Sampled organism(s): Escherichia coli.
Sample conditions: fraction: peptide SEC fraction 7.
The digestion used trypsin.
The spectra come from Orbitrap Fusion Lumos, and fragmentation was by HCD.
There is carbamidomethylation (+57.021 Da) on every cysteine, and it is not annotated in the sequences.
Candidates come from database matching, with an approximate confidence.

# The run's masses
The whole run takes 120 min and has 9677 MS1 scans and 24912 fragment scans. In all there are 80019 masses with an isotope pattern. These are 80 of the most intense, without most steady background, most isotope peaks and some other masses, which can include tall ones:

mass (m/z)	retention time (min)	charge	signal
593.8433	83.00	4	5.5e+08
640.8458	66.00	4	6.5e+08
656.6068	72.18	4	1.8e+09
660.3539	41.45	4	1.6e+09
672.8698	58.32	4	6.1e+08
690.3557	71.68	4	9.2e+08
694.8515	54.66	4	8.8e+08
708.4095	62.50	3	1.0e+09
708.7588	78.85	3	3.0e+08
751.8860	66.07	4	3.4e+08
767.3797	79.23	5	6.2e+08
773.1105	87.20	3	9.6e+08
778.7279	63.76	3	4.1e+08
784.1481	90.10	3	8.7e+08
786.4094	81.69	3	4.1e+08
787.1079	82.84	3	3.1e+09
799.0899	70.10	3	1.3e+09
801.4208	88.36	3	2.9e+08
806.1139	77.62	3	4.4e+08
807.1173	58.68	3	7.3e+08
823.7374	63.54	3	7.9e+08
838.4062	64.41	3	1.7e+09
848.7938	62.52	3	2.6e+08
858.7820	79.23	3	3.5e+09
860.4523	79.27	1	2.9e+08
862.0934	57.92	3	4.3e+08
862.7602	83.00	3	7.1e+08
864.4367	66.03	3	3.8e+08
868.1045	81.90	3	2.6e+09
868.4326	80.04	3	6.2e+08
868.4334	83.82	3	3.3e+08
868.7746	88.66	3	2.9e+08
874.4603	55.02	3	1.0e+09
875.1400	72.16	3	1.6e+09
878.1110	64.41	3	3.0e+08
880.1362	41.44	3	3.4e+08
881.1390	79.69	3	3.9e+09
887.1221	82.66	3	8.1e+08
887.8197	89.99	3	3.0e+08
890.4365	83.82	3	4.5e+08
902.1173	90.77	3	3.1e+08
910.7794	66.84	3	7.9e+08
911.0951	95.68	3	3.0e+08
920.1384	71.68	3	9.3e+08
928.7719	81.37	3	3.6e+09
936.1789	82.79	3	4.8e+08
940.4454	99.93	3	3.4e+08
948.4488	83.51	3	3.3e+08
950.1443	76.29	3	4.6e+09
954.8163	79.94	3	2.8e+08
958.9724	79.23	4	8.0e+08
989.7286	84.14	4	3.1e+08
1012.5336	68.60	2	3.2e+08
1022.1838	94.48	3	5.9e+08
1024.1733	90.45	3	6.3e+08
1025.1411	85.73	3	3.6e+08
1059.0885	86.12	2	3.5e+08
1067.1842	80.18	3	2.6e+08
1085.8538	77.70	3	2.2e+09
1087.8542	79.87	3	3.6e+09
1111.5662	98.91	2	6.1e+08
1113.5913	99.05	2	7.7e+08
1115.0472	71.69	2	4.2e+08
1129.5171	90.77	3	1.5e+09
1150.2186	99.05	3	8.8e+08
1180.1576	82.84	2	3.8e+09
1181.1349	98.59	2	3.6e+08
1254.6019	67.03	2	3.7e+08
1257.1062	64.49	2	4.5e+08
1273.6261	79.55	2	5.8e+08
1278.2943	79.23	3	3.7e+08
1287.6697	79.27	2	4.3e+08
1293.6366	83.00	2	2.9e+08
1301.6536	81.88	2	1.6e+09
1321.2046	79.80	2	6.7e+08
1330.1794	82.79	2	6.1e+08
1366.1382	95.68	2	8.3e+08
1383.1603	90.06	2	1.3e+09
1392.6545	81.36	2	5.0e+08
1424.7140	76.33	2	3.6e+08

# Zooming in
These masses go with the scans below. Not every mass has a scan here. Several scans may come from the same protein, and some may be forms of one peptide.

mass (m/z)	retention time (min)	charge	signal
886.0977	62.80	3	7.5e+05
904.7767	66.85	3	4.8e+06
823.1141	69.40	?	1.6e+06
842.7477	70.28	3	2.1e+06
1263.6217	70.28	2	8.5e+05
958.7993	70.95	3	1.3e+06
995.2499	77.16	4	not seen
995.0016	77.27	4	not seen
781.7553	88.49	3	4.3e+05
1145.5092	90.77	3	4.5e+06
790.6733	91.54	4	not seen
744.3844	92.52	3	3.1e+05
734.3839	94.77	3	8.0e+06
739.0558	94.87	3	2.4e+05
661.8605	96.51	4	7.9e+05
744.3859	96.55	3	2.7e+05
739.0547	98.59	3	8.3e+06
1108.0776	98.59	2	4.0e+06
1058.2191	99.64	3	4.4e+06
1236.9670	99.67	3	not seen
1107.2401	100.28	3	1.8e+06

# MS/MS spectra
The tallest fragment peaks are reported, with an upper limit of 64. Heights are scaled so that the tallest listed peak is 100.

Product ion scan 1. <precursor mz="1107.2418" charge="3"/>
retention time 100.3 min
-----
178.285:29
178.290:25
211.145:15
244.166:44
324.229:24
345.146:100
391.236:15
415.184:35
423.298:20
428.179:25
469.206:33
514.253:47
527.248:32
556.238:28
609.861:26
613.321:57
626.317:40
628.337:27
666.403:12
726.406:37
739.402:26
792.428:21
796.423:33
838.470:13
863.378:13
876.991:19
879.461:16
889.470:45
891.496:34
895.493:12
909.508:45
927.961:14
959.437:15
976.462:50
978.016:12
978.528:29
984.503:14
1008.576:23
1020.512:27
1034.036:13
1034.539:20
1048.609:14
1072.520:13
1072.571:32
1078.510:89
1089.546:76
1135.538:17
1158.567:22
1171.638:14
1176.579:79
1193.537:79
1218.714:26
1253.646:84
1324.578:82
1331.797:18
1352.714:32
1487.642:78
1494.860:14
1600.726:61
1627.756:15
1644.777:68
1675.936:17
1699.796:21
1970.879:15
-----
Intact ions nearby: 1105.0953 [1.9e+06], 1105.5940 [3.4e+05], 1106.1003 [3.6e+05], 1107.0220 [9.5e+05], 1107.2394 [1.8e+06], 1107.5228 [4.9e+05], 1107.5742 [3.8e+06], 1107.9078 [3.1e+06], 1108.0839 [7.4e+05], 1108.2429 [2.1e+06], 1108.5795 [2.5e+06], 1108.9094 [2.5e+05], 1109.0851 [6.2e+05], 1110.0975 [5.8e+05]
Best hit: ALMMSTNNILSPANGEPIIVPSQDVVLGLYY
Assignment confidence: 90%
Matched peaks:
ion	m/z
y2	345.15
y11	1253.65
b11	1176.58
b10	1089.55
b16	1644.78
b9	976.46
int(PSQDVV)	626.32
int(PANGE)	469.21
y12	1352.71
int(PSQDV)	527.25
y5	628.34
int(PSQD)	428.18
int(PII)	324.23
b11-H2O	1158.57
int(PIIV)	423.30
y15	1675.94
b16-NH3	1627.76
b9-NH3	959.44
b8	863.38
b10-NH3	1072.52

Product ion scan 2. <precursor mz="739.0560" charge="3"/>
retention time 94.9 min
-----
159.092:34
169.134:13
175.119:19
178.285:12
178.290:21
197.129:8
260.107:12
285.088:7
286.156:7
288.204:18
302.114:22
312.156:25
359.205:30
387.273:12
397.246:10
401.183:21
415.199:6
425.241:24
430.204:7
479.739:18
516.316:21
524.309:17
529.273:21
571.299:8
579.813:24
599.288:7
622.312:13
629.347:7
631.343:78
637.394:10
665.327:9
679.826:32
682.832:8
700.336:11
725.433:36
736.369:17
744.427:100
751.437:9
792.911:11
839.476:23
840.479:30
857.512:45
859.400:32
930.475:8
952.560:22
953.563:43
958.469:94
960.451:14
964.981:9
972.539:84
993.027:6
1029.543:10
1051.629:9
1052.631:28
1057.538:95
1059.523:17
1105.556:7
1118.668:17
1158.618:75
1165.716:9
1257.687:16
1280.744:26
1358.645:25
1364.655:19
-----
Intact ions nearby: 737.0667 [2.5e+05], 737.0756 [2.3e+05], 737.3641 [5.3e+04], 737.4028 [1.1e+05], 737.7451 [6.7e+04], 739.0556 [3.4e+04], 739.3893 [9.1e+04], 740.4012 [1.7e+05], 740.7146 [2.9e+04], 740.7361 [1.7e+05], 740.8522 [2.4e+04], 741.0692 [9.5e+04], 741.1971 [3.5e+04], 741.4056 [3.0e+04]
Best hit: MVE[Methyl]REEAVVWDILDEVIR
Assignment confidence: 25%
Next best: MVERE[Methyl]EAVVWDILDEVIR (25%); MVEREE[Methyl]AVVWDILDEVIR (25%); MVER[Methyl]EEAVVWDILDEVIR (10%)
The site of the modification is ambiguous.
Matched peaks (first sequence):
ion	m/z
y6	744.43
b9	1057.54
b8	958.47
y8	972.54
y5	631.34
y9	1158.62
y7	857.51
immonium W	159.09
b7	859.40
b11(2+)	679.83
y7-NH3	840.48
b11	1358.65
y9(2+)	579.81
int(WD)	302.11
y4	516.32
int(VWD)	401.18
b9(2+)	529.27
y1	175.12
y2	288.20
b8(2+)	479.74
b12(2+)	736.37
y10	1257.69
b10(2+)	622.31
y3	387.27
b13(2+)	792.91
a9	1029.54
y9-NH3(2+)	571.30
a8	930.48
int(VW)	286.16
b7(2+)	430.20
y10(2+)	629.35
int(WDI)	415.20
y16(2+)	993.03

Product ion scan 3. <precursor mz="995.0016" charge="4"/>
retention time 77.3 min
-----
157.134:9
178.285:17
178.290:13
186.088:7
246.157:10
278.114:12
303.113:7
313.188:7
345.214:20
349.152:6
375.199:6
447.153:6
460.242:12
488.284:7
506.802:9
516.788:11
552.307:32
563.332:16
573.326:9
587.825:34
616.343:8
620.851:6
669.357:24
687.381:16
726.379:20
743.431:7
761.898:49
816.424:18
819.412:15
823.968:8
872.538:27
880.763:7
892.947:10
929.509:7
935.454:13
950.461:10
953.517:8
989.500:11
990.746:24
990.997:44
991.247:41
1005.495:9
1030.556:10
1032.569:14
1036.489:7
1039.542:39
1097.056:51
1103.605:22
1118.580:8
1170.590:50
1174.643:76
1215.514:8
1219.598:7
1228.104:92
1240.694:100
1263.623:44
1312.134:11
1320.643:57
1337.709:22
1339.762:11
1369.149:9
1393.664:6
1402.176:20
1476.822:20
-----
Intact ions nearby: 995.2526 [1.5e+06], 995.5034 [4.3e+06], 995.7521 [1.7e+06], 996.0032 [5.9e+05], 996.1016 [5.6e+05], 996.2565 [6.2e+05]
Best hit: AIQLHPLVCAAYNADFDGDQMAVHVPLTLEAQLEAR
Assignment confidence: 99%
Matched peaks:
ion	m/z
y11	1240.69
y22(2+)	1228.10
b11	1174.64
y24(2+)	1320.64
y20(2+)	1097.06
y21(2+)	1170.59
b14(2+)	761.90
p-NH3(4+) M+1	991.00
y23(2+)	1263.62
p-NH3(4+) M+2	991.25
y19(2+)	1039.54
b11(2+)	587.83
b10(2+)	552.31
b8	872.54
b12(2+)	669.36
p-NH3(4+)	990.75
b12	1337.71
b10	1103.61
y13	1476.82
b13(2+)	726.38
y25(2+)	1402.18
y7	816.42
y6	687.38
b5	563.33
b15(2+)	819.41
b9	1032.57
int(YN)	278.11
y24-NH3(2+)	1312.13
b9(2+)	516.79
y12	1339.76
b16(2+)	892.95
b17(2+)	950.46
y2	246.16
y9	1030.56
b25(2+)	1369.15
a2	157.13
y15(2+)	823.97
y5	616.34
y17(2+)	953.52
y24(3+)	880.76
y8	929.51
b19(2+)	1036.49
y4	488.28
y22-NH3(2+)	1219.60
int(NA)	186.09
b3	313.19
int(CAA)	303.11
y11(2+)	620.85
y3	375.20
y25-NH3(2+)	1393.66
int(AYN)	349.15

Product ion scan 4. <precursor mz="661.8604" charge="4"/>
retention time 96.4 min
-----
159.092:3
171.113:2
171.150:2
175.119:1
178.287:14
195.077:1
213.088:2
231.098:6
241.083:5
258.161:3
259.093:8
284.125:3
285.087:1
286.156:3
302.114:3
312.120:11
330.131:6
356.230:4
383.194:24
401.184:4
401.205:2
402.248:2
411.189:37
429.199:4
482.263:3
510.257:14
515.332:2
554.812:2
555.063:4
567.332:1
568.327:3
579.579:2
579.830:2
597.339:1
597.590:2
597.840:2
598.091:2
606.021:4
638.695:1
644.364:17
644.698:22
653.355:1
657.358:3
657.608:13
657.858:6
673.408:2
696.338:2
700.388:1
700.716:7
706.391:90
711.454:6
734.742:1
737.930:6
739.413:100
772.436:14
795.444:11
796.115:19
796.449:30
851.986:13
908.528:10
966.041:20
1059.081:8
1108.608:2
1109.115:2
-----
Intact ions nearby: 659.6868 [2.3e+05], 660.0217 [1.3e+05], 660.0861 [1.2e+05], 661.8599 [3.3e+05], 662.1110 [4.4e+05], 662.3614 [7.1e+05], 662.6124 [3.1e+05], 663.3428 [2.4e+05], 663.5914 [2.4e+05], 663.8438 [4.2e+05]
Best hit: EEAVVWDILDEVIREHPVLLNR
Assignment confidence: 99%
Matched peaks:
ion	m/z
y18(3+)	739.41
y17(3+)	706.39
b4-H2O	411.19
y20(3+) M+1	796.45
y16(3+) M+1	644.70
y16(2+)	966.04
y20(3+)	796.12
y16(3+)	644.36
b5-H2O	510.26
y19(3+)	772.44
y14(2+)	851.99
p-NH3(4+)	657.61
y13(2+)	795.44
b3-H2O	312.12
y15(2+)	908.53
y17(2+)	1059.08
b2	259.09
a2	231.10
p-NH3(4+) M+1	657.86
y6	711.45
b3	330.13
y12(2+)	737.93
b2-H2O	241.08
y15(3+)	606.02
int(VWD)	401.18
b4	429.20
y6(2+)	356.23
y14(3+)	568.33
int(WD)	302.11
int(VW)	286.16
immonium W	159.09
p-H2O(4+)	657.36
int(VW-CO)	258.16
y18(2+) M+1	1109.12
int(AV)	171.11
y19(4+)	579.58
b6-H2O	696.34
y20(4+) M+3	598.09
y20(4+) M+1	597.59
y19(4+) M+1	579.83
y11(2+)	673.41
y20(4+) M+2	597.84
y4	515.33
a4	401.21
y18(2+)	1108.61
y3	402.25
y9(2+)	567.33
y20(4+)	597.34
y1	175.12

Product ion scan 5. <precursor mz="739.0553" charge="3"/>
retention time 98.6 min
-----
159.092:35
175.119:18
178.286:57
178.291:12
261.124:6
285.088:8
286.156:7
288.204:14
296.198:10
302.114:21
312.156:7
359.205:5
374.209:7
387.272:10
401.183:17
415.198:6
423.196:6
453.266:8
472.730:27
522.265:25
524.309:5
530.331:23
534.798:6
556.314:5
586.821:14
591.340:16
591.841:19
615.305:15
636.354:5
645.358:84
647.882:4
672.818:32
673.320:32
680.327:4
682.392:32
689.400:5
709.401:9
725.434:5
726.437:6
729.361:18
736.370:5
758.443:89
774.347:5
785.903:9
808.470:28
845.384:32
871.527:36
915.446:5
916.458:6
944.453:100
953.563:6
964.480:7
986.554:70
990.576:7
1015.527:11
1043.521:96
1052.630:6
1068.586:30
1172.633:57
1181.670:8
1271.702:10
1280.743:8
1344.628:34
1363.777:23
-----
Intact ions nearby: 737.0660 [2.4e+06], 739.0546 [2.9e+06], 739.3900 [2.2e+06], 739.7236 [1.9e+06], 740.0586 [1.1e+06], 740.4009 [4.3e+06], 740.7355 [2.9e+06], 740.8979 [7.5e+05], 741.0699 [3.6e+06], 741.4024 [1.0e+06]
Best hit: MVEREEAVVWDILDE[Methyl]VIR
Assignment confidence: 90%
Matched peaks:
ion	m/z
b8	944.45
b9	1043.52
y6	758.44
y5	645.36
y8	986.55
y9	1172.63
y7	871.53
immonium W	159.09
b11	1344.63
b11(2+) M+1	673.32
b7	845.38
b11(2+)	672.82
b8(2+)	472.73
b9(2+)	522.27
y4	530.33
int(WD)	302.11
y1	175.12
b12(2+)	729.36
int(VWD)	401.18
b10(2+)	615.31
y9(2+)	586.82
y2	288.20
a9	1015.53
y10	1271.70
y3	387.27
b13(2+)	785.90
int(VW)	286.16
b16(2+)	964.48
int(ERE)	415.20
b7(2+)	423.20
a8	916.46
b6	774.35
y10(2+)	636.35

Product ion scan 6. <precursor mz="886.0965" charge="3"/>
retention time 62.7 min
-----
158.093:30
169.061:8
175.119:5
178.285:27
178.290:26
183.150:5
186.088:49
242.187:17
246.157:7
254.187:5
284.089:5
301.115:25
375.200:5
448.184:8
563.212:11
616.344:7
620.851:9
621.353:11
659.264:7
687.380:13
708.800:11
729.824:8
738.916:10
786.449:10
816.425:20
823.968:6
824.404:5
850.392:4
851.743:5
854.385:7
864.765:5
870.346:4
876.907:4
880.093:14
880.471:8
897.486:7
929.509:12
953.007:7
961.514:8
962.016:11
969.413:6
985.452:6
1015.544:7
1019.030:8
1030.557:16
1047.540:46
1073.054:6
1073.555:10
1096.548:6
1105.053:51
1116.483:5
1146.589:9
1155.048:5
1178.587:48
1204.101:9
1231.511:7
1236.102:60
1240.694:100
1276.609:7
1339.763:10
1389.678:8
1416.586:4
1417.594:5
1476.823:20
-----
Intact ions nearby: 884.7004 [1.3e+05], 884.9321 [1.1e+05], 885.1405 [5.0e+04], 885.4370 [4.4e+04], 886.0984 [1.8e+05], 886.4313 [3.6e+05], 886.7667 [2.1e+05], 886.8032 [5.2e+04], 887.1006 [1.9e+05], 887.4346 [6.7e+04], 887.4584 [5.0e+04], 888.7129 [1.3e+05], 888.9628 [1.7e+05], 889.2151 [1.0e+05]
Compared with scan 3, this peptide measures about 1320.71 Da lighter. The peaks in common include scan 3's y7, y8, y9, y11, y11(2+), y12, y13 and y15(2+). Moved by the same mass, divided by the ion's charge: scan 3's b25(2+) to 708.80 (b13(2+) here).
Best hit: NADFDGDQM[Oxidation]AVHVPLTLEAQLEAR
Assignment confidence: 99%
Matched peaks:
ion	m/z
y11	1240.69
y22(2+)	1236.10
y20(2+)	1105.05
b2	186.09
y21(2+)	1178.59
y19(2+)	1047.54
a2	158.09
b3	301.12
y7	816.43
y13	1476.82
y9	1030.56
p-H2O(3+)	880.09
y6	687.38
y8	929.51
y11(2+) M+1	621.35
b5	563.21
y17(2+) M+1	962.02
b13(2+)	708.80
y12	1339.76
y13(2+)	738.92
y20-CH4SO(2+) M+1	1073.56
y22-CH4SO(2+)	1204.10
y21-CH4SO(2+)	1146.59
y11(2+)	620.85
b2-NH3	169.06
y17(2+)	961.51
b4	448.18
y18(2+)	1019.03
y2	246.16
y16(2+)	897.49
b12(2+)	659.26
y5	616.34
y19-CH4SO(2+)	1015.54
y17-NH3(2+)	953.01
y15(2+)	823.97
y20-NH3(2+)	1096.55
y20-CH4SO(2+)	1073.05
b18(2+)	985.45
b3-NH3	284.09
y22(3+)	824.40
y1	175.12
p-CH4SO(3+)	864.77
y3	375.20
b13 M+1	1417.59
b13	1416.59

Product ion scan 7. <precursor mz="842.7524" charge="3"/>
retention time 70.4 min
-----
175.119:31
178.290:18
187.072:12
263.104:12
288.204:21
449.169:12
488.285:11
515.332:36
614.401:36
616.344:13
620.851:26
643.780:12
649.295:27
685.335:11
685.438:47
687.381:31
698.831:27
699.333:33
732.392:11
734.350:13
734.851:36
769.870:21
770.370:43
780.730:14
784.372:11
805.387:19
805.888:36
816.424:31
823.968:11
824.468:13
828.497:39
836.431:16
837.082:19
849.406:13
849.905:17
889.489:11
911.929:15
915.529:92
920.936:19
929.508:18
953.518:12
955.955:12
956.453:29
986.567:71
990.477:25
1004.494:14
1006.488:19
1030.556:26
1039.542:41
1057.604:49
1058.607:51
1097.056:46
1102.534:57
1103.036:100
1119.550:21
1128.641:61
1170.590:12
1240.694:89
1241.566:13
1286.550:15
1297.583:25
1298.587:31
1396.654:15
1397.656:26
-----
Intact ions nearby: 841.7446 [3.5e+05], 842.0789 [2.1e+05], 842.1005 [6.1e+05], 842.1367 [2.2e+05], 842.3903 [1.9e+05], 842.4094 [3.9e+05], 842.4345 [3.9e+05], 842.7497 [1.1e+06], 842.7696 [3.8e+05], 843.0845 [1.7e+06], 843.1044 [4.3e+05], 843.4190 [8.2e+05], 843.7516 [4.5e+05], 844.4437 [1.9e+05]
Relative to scan 3, the neutral mass is about 1450.74 Da lighter. The peaks in common include that scan's y9, y11, y11(2+), y15(2+), y17(2+), y19(2+), y20(2+) and y21(2+). Moved by the same mass, divided by the ion's charge: scan 3's b25(2+) to 643.78 (b12(2+) here).
Best hit: ADFDGDQMAVHVPLTLEAQLEAR
Assignment confidence: 99%
Matched peaks:
ion	m/z
y11	1240.69
y20(2+)	1097.06
y19(2+)	1039.54
y1	175.12
y6	687.38
y7	816.42
y9	1030.56
y11(2+)	620.85
p-NH3(3+)	837.08
y8	929.51
b17-NH3(2+)	911.93
b12	1286.55
y21(3+)	780.73
y5	616.34
y15(2+) M+1	824.47
b18(2+)	955.96
y17(2+)	953.52
b2	187.07
y21(2+)	1170.59
b4	449.17
b12(2+)	643.78
y4	488.29
y15(2+)	823.97
y16(2+)	889.49

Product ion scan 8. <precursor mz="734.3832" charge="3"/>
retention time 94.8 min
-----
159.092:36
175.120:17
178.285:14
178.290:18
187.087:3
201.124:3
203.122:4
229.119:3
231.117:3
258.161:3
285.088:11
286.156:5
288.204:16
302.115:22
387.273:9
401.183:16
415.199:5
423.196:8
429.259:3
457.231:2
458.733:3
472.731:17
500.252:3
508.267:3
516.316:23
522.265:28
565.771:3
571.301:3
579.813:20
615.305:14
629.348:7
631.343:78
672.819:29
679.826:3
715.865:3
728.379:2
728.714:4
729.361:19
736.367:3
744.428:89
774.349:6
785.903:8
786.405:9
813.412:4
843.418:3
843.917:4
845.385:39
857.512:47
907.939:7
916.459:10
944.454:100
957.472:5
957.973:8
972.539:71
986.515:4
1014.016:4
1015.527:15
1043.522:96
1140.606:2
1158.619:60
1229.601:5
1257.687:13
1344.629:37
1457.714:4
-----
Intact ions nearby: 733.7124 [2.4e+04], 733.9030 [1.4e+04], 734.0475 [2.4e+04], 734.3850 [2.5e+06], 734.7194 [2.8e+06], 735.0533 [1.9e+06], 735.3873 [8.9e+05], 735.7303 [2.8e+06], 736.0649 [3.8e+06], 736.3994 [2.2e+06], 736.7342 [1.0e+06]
Against scan 5, the neutral mass is about 14.02 Da lighter. Shared peaks include scan 5's b10(2+), b11, b11(2+), b12(2+), b13(2+), y1, y2 and y3. Moved by the same mass, divided by the ion's charge: that scan's b16(2+) to 957.47, y4 to 516.32, y5 to 631.34, y6 to 744.43, y7 to 857.51.
Best hit: MVEREEAVVWDILDEVIR
Assignment confidence: 99%
Matched peaks:
ion	m/z
b8	944.45
b9	1043.52
y6	744.43
y5	631.34
y8	972.54
y9	1158.62
y7	857.51
b7	845.39
b11	1344.63
immonium W	159.09
b11(2+)	672.82
b9(2+)	522.27
y4	516.32
int(WD)	302.12
y9(2+)	579.81
b12(2+)	729.36
b8(2+)	472.73
y1	175.12
int(VWD)	401.18
y2	288.20
a9	1015.53
b10(2+)	615.31
y10	1257.69
a8	916.46
b13(2+) M+1	786.41
y3	387.27
b7(2+)	423.20
b16(2+) M+1	957.97
b13(2+)	785.90
y10(2+)	629.35
b15(2+)	907.94
b6	774.35
int(VW)	286.16
b16(2+)	957.47
b10	1229.60
int(WDI)	415.20
p-NH3(3+)	728.71
b17(2+)	1014.02
b12	1457.71
a2	203.12
b14(2+) M+1	843.92
y9-NH3(2+)	571.30
int(VE)	229.12
int(VE-CO)	201.12
y7(2+)	429.26
b14(2+)	843.42
int(VVWD)	500.25
b2	231.12
int(VW-CO)	258.16
p-H2O(3+)	728.38
int(DILD)	457.23
y9-H2O	1140.61

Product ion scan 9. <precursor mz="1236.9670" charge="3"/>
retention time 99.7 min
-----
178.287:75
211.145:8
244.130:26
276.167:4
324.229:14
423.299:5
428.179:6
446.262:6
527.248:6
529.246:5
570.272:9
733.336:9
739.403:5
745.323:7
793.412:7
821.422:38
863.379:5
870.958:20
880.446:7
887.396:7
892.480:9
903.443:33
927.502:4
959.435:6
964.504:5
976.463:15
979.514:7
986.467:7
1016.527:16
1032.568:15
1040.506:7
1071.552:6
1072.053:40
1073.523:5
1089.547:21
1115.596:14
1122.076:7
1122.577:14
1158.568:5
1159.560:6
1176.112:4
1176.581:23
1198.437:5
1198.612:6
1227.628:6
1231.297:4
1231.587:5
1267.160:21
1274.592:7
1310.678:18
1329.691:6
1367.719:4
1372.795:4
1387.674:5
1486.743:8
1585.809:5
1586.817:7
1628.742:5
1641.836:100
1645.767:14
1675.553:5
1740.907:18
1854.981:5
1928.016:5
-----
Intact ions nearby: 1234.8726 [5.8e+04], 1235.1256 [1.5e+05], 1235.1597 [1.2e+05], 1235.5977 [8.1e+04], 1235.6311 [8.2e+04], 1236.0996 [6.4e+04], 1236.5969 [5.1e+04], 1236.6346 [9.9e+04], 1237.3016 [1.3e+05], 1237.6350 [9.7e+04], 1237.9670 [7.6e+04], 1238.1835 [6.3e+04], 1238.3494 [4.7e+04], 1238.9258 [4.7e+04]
Relative to scan 1, this peptide measures about 389.18 Da heavier. Recurring here: that scan's b8, b9, b10 and b11.
Best hit: ALMMSTNNILSPAN[Deamidated]GEPIIVPSQDVVLGLYYMTR
Assignment confidence: 85%
Matched peaks:
ion	m/z
y14	1641.84
y14(2+)	821.42
y7	903.44
b11	1176.58
y23(2+)	1267.16
b10	1089.55
y15(2+)	870.96
y15	1740.91
y24(2+)	1310.68
y8	1016.53
b9	976.46
y18(2+)	1032.57
b16	1645.77
y9	1115.60
int(PII)	324.23
y5	733.34
y4	570.27
int(PI)	211.15
int(PSQDV)	527.25
b9-NH3	959.44
b11-NH3	1159.56
y11	1329.69
int(PSQD)	428.18
b8	863.38
b11-H2O	1158.57
b16-NH3	1628.74
int(PIIV)	423.30
y2	276.17
y16(2+)	927.50
p-NH3(3+)	1231.30

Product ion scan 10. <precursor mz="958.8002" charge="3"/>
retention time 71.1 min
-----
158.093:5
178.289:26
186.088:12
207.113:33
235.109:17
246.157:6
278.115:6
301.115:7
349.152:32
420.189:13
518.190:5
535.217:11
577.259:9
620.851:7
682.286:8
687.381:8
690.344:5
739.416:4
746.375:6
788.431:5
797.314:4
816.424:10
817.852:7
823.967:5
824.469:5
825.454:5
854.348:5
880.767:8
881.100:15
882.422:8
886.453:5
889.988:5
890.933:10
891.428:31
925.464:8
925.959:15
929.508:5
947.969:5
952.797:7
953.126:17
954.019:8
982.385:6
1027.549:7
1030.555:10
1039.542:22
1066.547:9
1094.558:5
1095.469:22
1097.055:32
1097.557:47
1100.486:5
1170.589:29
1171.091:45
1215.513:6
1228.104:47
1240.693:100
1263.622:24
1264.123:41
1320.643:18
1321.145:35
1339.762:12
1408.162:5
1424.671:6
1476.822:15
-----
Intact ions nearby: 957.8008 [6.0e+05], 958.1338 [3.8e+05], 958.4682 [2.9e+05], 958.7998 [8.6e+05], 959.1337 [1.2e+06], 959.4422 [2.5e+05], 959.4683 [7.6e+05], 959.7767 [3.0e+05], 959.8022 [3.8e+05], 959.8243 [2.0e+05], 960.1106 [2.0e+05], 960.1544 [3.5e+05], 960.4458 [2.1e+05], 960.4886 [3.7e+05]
Compared with scan 7, this peptide measures about 348.14 Da heavier. The peaks in common include scan 7's y8, y9, y11, y11(2+), y15(2+), y19(2+), y20(2+) and y21(2+). Moved by the same mass, divided by the ion's charge: scan 7's b2 to 535.22 (b5 here), b4 to 797.31 (b7 here), b12(2+) to 817.85 (b15(2+) here).
Best hit: AYNADFDGDQMAVHVPLTLEAQLEAR
Assignment confidence: 99%
Matched peaks:
ion	m/z
y11	1240.69
y20(2+) M+1	1097.56
y22(2+)	1228.10
y21(2+) M+1	1171.09
y23(2+) M+1	1264.12
y24(2+) M+1	1321.15
a2	207.11
b3	349.15
y20(2+)	1097.06
y21(2+)	1170.59
y23(2+)	1263.62
y19(2+)	1039.54
y24(2+)	1320.64
b2	235.11
p-NH3(3+)	953.13
y24(3+) M+1	881.10
y13	1476.82
b4	420.19
y12	1339.76
int(NA)	186.09
b5	535.22
y7	816.42
y9	1030.56
y24(3+)	880.77
b6	682.29
y6	687.38
b15(2+)	817.85
p-H2O(3+)	952.80
int(NAD)	301.12
y11(2+)	620.85
int(YN)	278.12
y2	246.16
y15(2+) M+1	824.47
y1-NH3	158.09
b5-NH3	518.19
y15(2+)	823.97
y8	929.51
b7	797.31

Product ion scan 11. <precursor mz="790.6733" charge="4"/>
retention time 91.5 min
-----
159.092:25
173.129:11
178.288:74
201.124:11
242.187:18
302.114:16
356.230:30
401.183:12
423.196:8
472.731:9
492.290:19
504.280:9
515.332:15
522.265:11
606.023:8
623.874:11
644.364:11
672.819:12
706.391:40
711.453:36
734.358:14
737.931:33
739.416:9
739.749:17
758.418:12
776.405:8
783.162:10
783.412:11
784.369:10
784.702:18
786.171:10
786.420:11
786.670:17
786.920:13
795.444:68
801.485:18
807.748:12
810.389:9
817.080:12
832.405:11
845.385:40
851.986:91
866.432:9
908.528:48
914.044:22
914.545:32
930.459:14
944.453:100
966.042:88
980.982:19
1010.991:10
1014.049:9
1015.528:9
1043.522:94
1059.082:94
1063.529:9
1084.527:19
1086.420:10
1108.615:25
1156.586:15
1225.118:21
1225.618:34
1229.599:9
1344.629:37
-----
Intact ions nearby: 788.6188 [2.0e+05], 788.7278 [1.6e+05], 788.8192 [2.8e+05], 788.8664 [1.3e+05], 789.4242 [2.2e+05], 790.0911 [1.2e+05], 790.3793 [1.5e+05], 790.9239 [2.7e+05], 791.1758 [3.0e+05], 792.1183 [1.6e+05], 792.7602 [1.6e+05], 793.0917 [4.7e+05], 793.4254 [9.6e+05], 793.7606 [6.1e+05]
Compared with scan 4, the neutral mass is about 515.25 Da heavier. Recurring here: that scan's y15(2+), y15(3+), y16(2+), y16(3+), y17(2+), y17(3+), y18(2+) and y18(3+). Shifted by that mass: scan 4's b3 to 845.39 (b7 here), b4 to 944.45 (b8 here).
Best hit: MVEREEAVVWDILDEVIREHPVLLNR
Assignment confidence: 90%
Matched peaks:
ion	m/z
b8	944.45
b9	1043.52
y17(2+)	1059.08
y14(2+)	851.99
y16(2+)	966.04
y13(2+)	795.44
y15(2+)	908.53
b7	845.39
y17(3+)	706.39
b11	1344.63
y6	711.45
b20(2+) M+1	1225.62
y12(2+)	737.93
y6(2+)	356.23
y18(2+)	1108.62
immonium W	159.09
b20(2+)	1225.12
y12(3+)	492.29
p-NH3(4+) M+1	786.67
y18(3+) M+1	739.75
int(WD)	302.11
b19(2+)	1156.59
y4	515.33
p-NH3(4+) M+2	786.92
b20(3+)	817.08
int(VWD)	401.18
b11(2+)	672.82
y10(2+)	623.87
p-NH3(4+)	786.42
b9(2+)	522.27
y16(3+)	644.36
p-H2O(4+)	786.17
y18(3+)	739.42
b8(2+)	472.73
a9	1015.53
b10	1229.60
y15(3+)	606.02
b7(2+)	423.20

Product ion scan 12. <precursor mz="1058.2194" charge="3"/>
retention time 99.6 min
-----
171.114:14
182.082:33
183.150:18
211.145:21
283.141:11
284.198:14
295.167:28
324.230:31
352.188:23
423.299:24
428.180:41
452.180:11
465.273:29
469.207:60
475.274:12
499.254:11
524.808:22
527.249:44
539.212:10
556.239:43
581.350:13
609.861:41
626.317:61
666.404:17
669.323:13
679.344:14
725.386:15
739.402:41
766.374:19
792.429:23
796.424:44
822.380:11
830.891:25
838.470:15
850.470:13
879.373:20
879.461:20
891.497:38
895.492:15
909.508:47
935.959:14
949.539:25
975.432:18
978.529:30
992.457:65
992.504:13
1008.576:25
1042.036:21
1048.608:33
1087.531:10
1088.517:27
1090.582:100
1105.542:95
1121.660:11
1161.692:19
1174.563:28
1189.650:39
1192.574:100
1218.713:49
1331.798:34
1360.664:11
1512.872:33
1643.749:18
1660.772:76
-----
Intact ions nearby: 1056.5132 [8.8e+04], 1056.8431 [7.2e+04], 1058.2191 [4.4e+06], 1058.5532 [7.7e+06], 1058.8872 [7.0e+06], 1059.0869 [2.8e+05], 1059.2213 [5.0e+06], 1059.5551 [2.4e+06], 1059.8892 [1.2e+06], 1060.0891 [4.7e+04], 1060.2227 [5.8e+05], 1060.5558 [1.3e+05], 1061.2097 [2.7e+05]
Best hit: ALMM[Oxidation]STNNILSPANGEPIIVPSQDVVLGLY
Assignment confidence: 45%
Next best: ALM[Oxidation]MSTNNILSPANGEPIIVPSQDVVLGLY (40%)
The site of the modification is ambiguous.
Matched peaks (first sequence):
ion	m/z
y10	1090.58
b11	1192.57
b10	1105.54
b16	1660.77
b9	992.46
int(PSQDVV)	626.32
int(PANGE)	469.21
int(PSQDV)	527.25
int(PSQD)	428.18
y11	1189.65
y14	1512.87
y1	182.08
int(PII)	324.23
y4	465.27
y2	295.17
b11-H2O	1174.56
b10-NH3	1088.52
int(PIIV)	423.30
y3	352.19
b8	879.37
b9-NH3	975.43
b16-NH3	1643.75
int(LGL)	284.20
b13	1360.66
int(PAN)	283.14
b10-H2O	1087.53

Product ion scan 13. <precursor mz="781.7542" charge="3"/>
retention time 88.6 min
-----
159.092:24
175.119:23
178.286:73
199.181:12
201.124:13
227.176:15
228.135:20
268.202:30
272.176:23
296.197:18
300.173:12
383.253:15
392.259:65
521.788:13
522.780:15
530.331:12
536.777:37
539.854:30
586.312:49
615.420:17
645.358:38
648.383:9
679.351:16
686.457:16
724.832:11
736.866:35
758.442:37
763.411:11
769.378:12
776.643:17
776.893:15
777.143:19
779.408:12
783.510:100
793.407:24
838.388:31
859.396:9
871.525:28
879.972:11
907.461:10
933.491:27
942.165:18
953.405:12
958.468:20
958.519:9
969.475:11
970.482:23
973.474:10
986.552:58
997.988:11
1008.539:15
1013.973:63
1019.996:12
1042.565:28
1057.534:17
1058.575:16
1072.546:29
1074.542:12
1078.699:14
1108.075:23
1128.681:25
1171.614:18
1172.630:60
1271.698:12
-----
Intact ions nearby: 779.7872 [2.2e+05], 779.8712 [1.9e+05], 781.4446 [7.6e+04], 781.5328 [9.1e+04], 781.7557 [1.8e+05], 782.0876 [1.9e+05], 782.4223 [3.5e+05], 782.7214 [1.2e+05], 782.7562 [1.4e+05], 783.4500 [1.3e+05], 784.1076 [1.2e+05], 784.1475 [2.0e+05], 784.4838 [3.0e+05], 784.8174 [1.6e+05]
Against scan 5, this peptide measures about 128.10 Da heavier. Recurring here: that scan's y1, y4, y5, y6, y7, y8, y9 and y10. Moved by the same mass, divided by the ion's charge: that scan's b7 to 973.47 (b8 here), b8 to 1072.55 (b9 here), b8(2+) to 536.78 (b9(2+) here), b9 to 1171.61 (b10 here), b9(2+) to 586.31 (b10(2+) here).
Best hit: KMVEREEAVVWDILDE[Methyl]VIR
Assignment confidence: 85%
Matched peaks:
ion	m/z
y9	1172.63
y8	986.55
b10(2+)	586.31
y5	645.36
b9(2+)	536.78
y6	758.44
b12(2+)	736.87
b9	1072.55
y7	871.53
y17(2+)	1042.57
b13(2+)	793.41
immonium W	159.09
y18(2+)	1108.08
y1	175.12
b16-NH3(2+)	970.48
b10	1171.61
b11(2+)	679.35
y4	530.33
y10	1271.70
b15(2+)	907.46
b8	973.47

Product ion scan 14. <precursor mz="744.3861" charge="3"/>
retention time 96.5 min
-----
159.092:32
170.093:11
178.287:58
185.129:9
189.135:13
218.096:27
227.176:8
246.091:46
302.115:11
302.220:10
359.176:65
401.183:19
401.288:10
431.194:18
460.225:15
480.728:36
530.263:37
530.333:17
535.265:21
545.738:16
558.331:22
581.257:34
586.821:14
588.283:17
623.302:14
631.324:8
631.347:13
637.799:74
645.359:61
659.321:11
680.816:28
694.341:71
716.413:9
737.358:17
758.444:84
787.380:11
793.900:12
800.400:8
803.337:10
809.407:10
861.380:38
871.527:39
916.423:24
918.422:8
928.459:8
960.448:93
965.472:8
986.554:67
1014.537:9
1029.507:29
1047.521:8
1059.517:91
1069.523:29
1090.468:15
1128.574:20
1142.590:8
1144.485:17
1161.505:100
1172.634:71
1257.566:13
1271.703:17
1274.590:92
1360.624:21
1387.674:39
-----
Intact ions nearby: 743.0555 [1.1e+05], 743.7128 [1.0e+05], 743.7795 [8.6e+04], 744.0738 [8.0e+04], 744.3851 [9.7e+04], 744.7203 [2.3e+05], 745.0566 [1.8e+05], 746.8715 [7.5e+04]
Against scan 5, the neutral mass is about 15.99 Da heavier. Shared peaks include that scan's y4, y5, y6, y7, y8, y9, y9(2+) and y10. Shifted by that mass, divided by the ion's charge: that scan's b7 to 861.38, b7(2+) to 431.19, b8 to 960.45, b8(2+) to 480.73, b9 to 1059.52.
Best hit: M[Oxidation]VEREEAVVWDILDEVIR[Methyl]
Assignment confidence: 90%
Matched peaks:
ion	m/z
b8	960.45
b9	1059.52
y6	758.44
y9	1172.63
y8	986.55
y5	645.36
y7	871.53
b7	861.38
b9(2+)	530.26
b8(2+)	480.73
immonium W	159.09
b11(2+)	680.82
b11	1360.62
int(VWD)	401.18
b7(2+)	431.19
y4	530.33
b12(2+)	737.36
y10	1271.70
y9(2+)	586.82
b10(2+)	623.30
y1	189.14
b13(2+)	793.90
int(WD)	302.12
y2	302.22
y3	401.29
int(IL)	227.18
b16(2+)	965.47

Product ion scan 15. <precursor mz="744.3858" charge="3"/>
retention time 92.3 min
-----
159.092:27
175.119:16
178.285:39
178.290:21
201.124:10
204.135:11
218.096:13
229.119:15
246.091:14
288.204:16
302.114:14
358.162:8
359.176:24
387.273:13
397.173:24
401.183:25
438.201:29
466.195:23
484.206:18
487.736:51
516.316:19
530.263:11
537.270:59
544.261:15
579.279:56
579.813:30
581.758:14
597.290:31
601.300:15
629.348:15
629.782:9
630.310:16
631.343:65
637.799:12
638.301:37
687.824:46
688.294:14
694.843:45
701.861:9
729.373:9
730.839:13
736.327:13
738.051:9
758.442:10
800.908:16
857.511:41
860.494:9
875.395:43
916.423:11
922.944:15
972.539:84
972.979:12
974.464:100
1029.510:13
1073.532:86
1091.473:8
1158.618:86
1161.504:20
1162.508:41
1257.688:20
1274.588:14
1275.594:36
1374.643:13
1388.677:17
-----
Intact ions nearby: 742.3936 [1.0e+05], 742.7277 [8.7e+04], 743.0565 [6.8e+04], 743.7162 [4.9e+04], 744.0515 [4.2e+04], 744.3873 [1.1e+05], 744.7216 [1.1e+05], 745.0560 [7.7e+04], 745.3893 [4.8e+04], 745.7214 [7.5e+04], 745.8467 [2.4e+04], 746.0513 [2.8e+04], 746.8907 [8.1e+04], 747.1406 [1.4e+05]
Best hit: M[Oxidation]VE[Methyl]REEAVVWDILDEVIR
Assignment confidence: 25%
Next best: M[Oxidation]VERE[Methyl]EAVVWDILDEVIR (25%); M[Oxidation]VEREE[Methyl]AVVWDILDEVIR (25%); M[Oxidation]VER[Methyl]EEAVVWDILDEVIR (10%)
The site of the modification is ambiguous.
Matched peaks (first sequence):
ion	m/z
b8	974.46
b9	1073.53
y9	1158.62
y8	972.54
y5	631.34
b9(2+)	537.27
b8(2+)	487.74
b11(2+)	687.82
b7	875.40
y7	857.51
y9(2+)	579.81
b7(2+)	438.20
immonium W	159.09
int(VWD)	401.18
y10	1257.69
y4	516.32
b13(2+)	800.91
y1	175.12
b10(2+)	630.31
y2	288.20
b15(2+)	922.94
int(DI)	229.12
y10(2+)	629.35
int(WD)	302.11
y3	387.27
b11	1374.64
int(DI-CO)	201.12
int(LDE)	358.16

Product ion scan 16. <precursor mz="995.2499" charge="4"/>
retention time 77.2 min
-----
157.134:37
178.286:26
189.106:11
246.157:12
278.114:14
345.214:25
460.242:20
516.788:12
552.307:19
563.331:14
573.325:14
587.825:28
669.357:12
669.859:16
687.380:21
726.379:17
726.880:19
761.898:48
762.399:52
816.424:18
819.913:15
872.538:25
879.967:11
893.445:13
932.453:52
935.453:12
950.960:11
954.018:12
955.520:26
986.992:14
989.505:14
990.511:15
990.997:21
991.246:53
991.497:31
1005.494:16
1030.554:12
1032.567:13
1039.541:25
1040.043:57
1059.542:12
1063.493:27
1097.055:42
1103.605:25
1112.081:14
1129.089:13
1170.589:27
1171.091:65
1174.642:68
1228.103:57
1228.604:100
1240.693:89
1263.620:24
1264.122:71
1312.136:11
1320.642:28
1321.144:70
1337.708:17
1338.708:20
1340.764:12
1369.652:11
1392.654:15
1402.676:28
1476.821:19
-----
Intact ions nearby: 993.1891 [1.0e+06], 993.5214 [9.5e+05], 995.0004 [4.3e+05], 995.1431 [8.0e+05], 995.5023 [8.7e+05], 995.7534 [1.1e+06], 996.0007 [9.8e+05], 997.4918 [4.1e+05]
Best hit: AIQLHPLVCAAYNADFDGDQMAVHVPLTLEAQLEAR isolated at M+1
Assignment confidence: 85%
Matched peaks:
ion	m/z
y22(2+) M+1	1228.60
y11	1240.69
y23(2+) M+1	1264.12
y24(2+) M+1	1321.14
b11	1174.64
y21(2+) M+1	1171.09
y22(2+)	1228.10
y19(2+) M+1	1040.04
b14(2+) M+1	762.40
b14(2+)	761.90
y20(2+)	1097.06
a2	157.13
b11(2+)	587.83
y24(2+)	1320.64
y21(2+)	1170.59
b10	1103.61
y19(2+)	1039.54
b8	872.54
y23(2+)	1263.62
y6	687.38
b12 M+1	1338.71
b10(2+)	552.31
b13(2+) M+1	726.88
y13	1476.82
y7	816.42
b13(2+)	726.38
b12	1337.71
b12(2+) M+1	669.86
b5	563.33
int(YN)	278.11
b9	1032.57
y2	246.16
b12(2+)	669.36
b9(2+)	516.79
y9	1030.55
y24-NH3(2+)	1312.14

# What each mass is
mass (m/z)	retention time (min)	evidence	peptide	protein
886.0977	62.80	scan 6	NADFDGDQM[Oxidation]AVHVPLTLEAQLEAR	rpoC
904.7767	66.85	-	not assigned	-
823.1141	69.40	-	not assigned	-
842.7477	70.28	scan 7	ADFDGDQMAVHVPLTLEAQLEAR	rpoC
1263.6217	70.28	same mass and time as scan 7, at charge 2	ADFDGDQMAVHVPLTLEAQLEAR	rpoC
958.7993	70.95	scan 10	AYNADFDGDQMAVHVPLTLEAQLEAR	rpoC
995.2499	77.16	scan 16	AIQLHPLVCAAYNADFDGDQMAVHVPLTLEAQLEAR isolated at M+1	rpoC
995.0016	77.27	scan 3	AIQLHPLVCAAYNADFDGDQMAVHVPLTLEAQLEAR	rpoC
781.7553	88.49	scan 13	KMVEREEAVVWDILDE[Methyl]VIR	rpoC
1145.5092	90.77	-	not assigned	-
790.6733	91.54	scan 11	MVEREEAVVWDILDEVIREHPVLLNR	rpoC
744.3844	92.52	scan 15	M[Oxidation]VE[Methyl]REEAVVWDILDEVIR (site uncertain)	rpoC
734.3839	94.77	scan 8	MVEREEAVVWDILDEVIR	rpoC
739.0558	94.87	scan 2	MVE[Methyl]REEAVVWDILDEVIR (site uncertain)	rpoC
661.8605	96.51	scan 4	EEAVVWDILDEVIREHPVLLNR	rpoC
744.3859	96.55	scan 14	M[Oxidation]VEREEAVVWDILDEVIR[Methyl]	rpoC
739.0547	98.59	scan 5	MVEREEAVVWDILDE[Methyl]VIR	rpoC
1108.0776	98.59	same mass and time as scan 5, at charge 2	MVEREEAVVWDILDE[Methyl]VIR	rpoC
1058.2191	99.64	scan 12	ALMM[Oxidation]STNNILSPANGEPIIVPSQDVVLGLY (site uncertain)	rpoC
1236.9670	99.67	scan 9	ALMMSTNNILSPAN[Deamidated]GEPIIVPSQDVVLGLYYMTR	rpoC
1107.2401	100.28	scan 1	ALMMSTNNILSPANGEPIIVPSQDVVLGLYY	rpoC

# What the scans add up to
- Scans 1, 2, 3, 4, 5, 6, 7, 8, 9, 10, 11, 12, 13, 14, 15 and 16: 11 peptides of DNA-directed RNA polymerase subunit beta' (rpoC, P0A8T8). These scans cover residues 399-425 and 446-515 of its 1407 residues.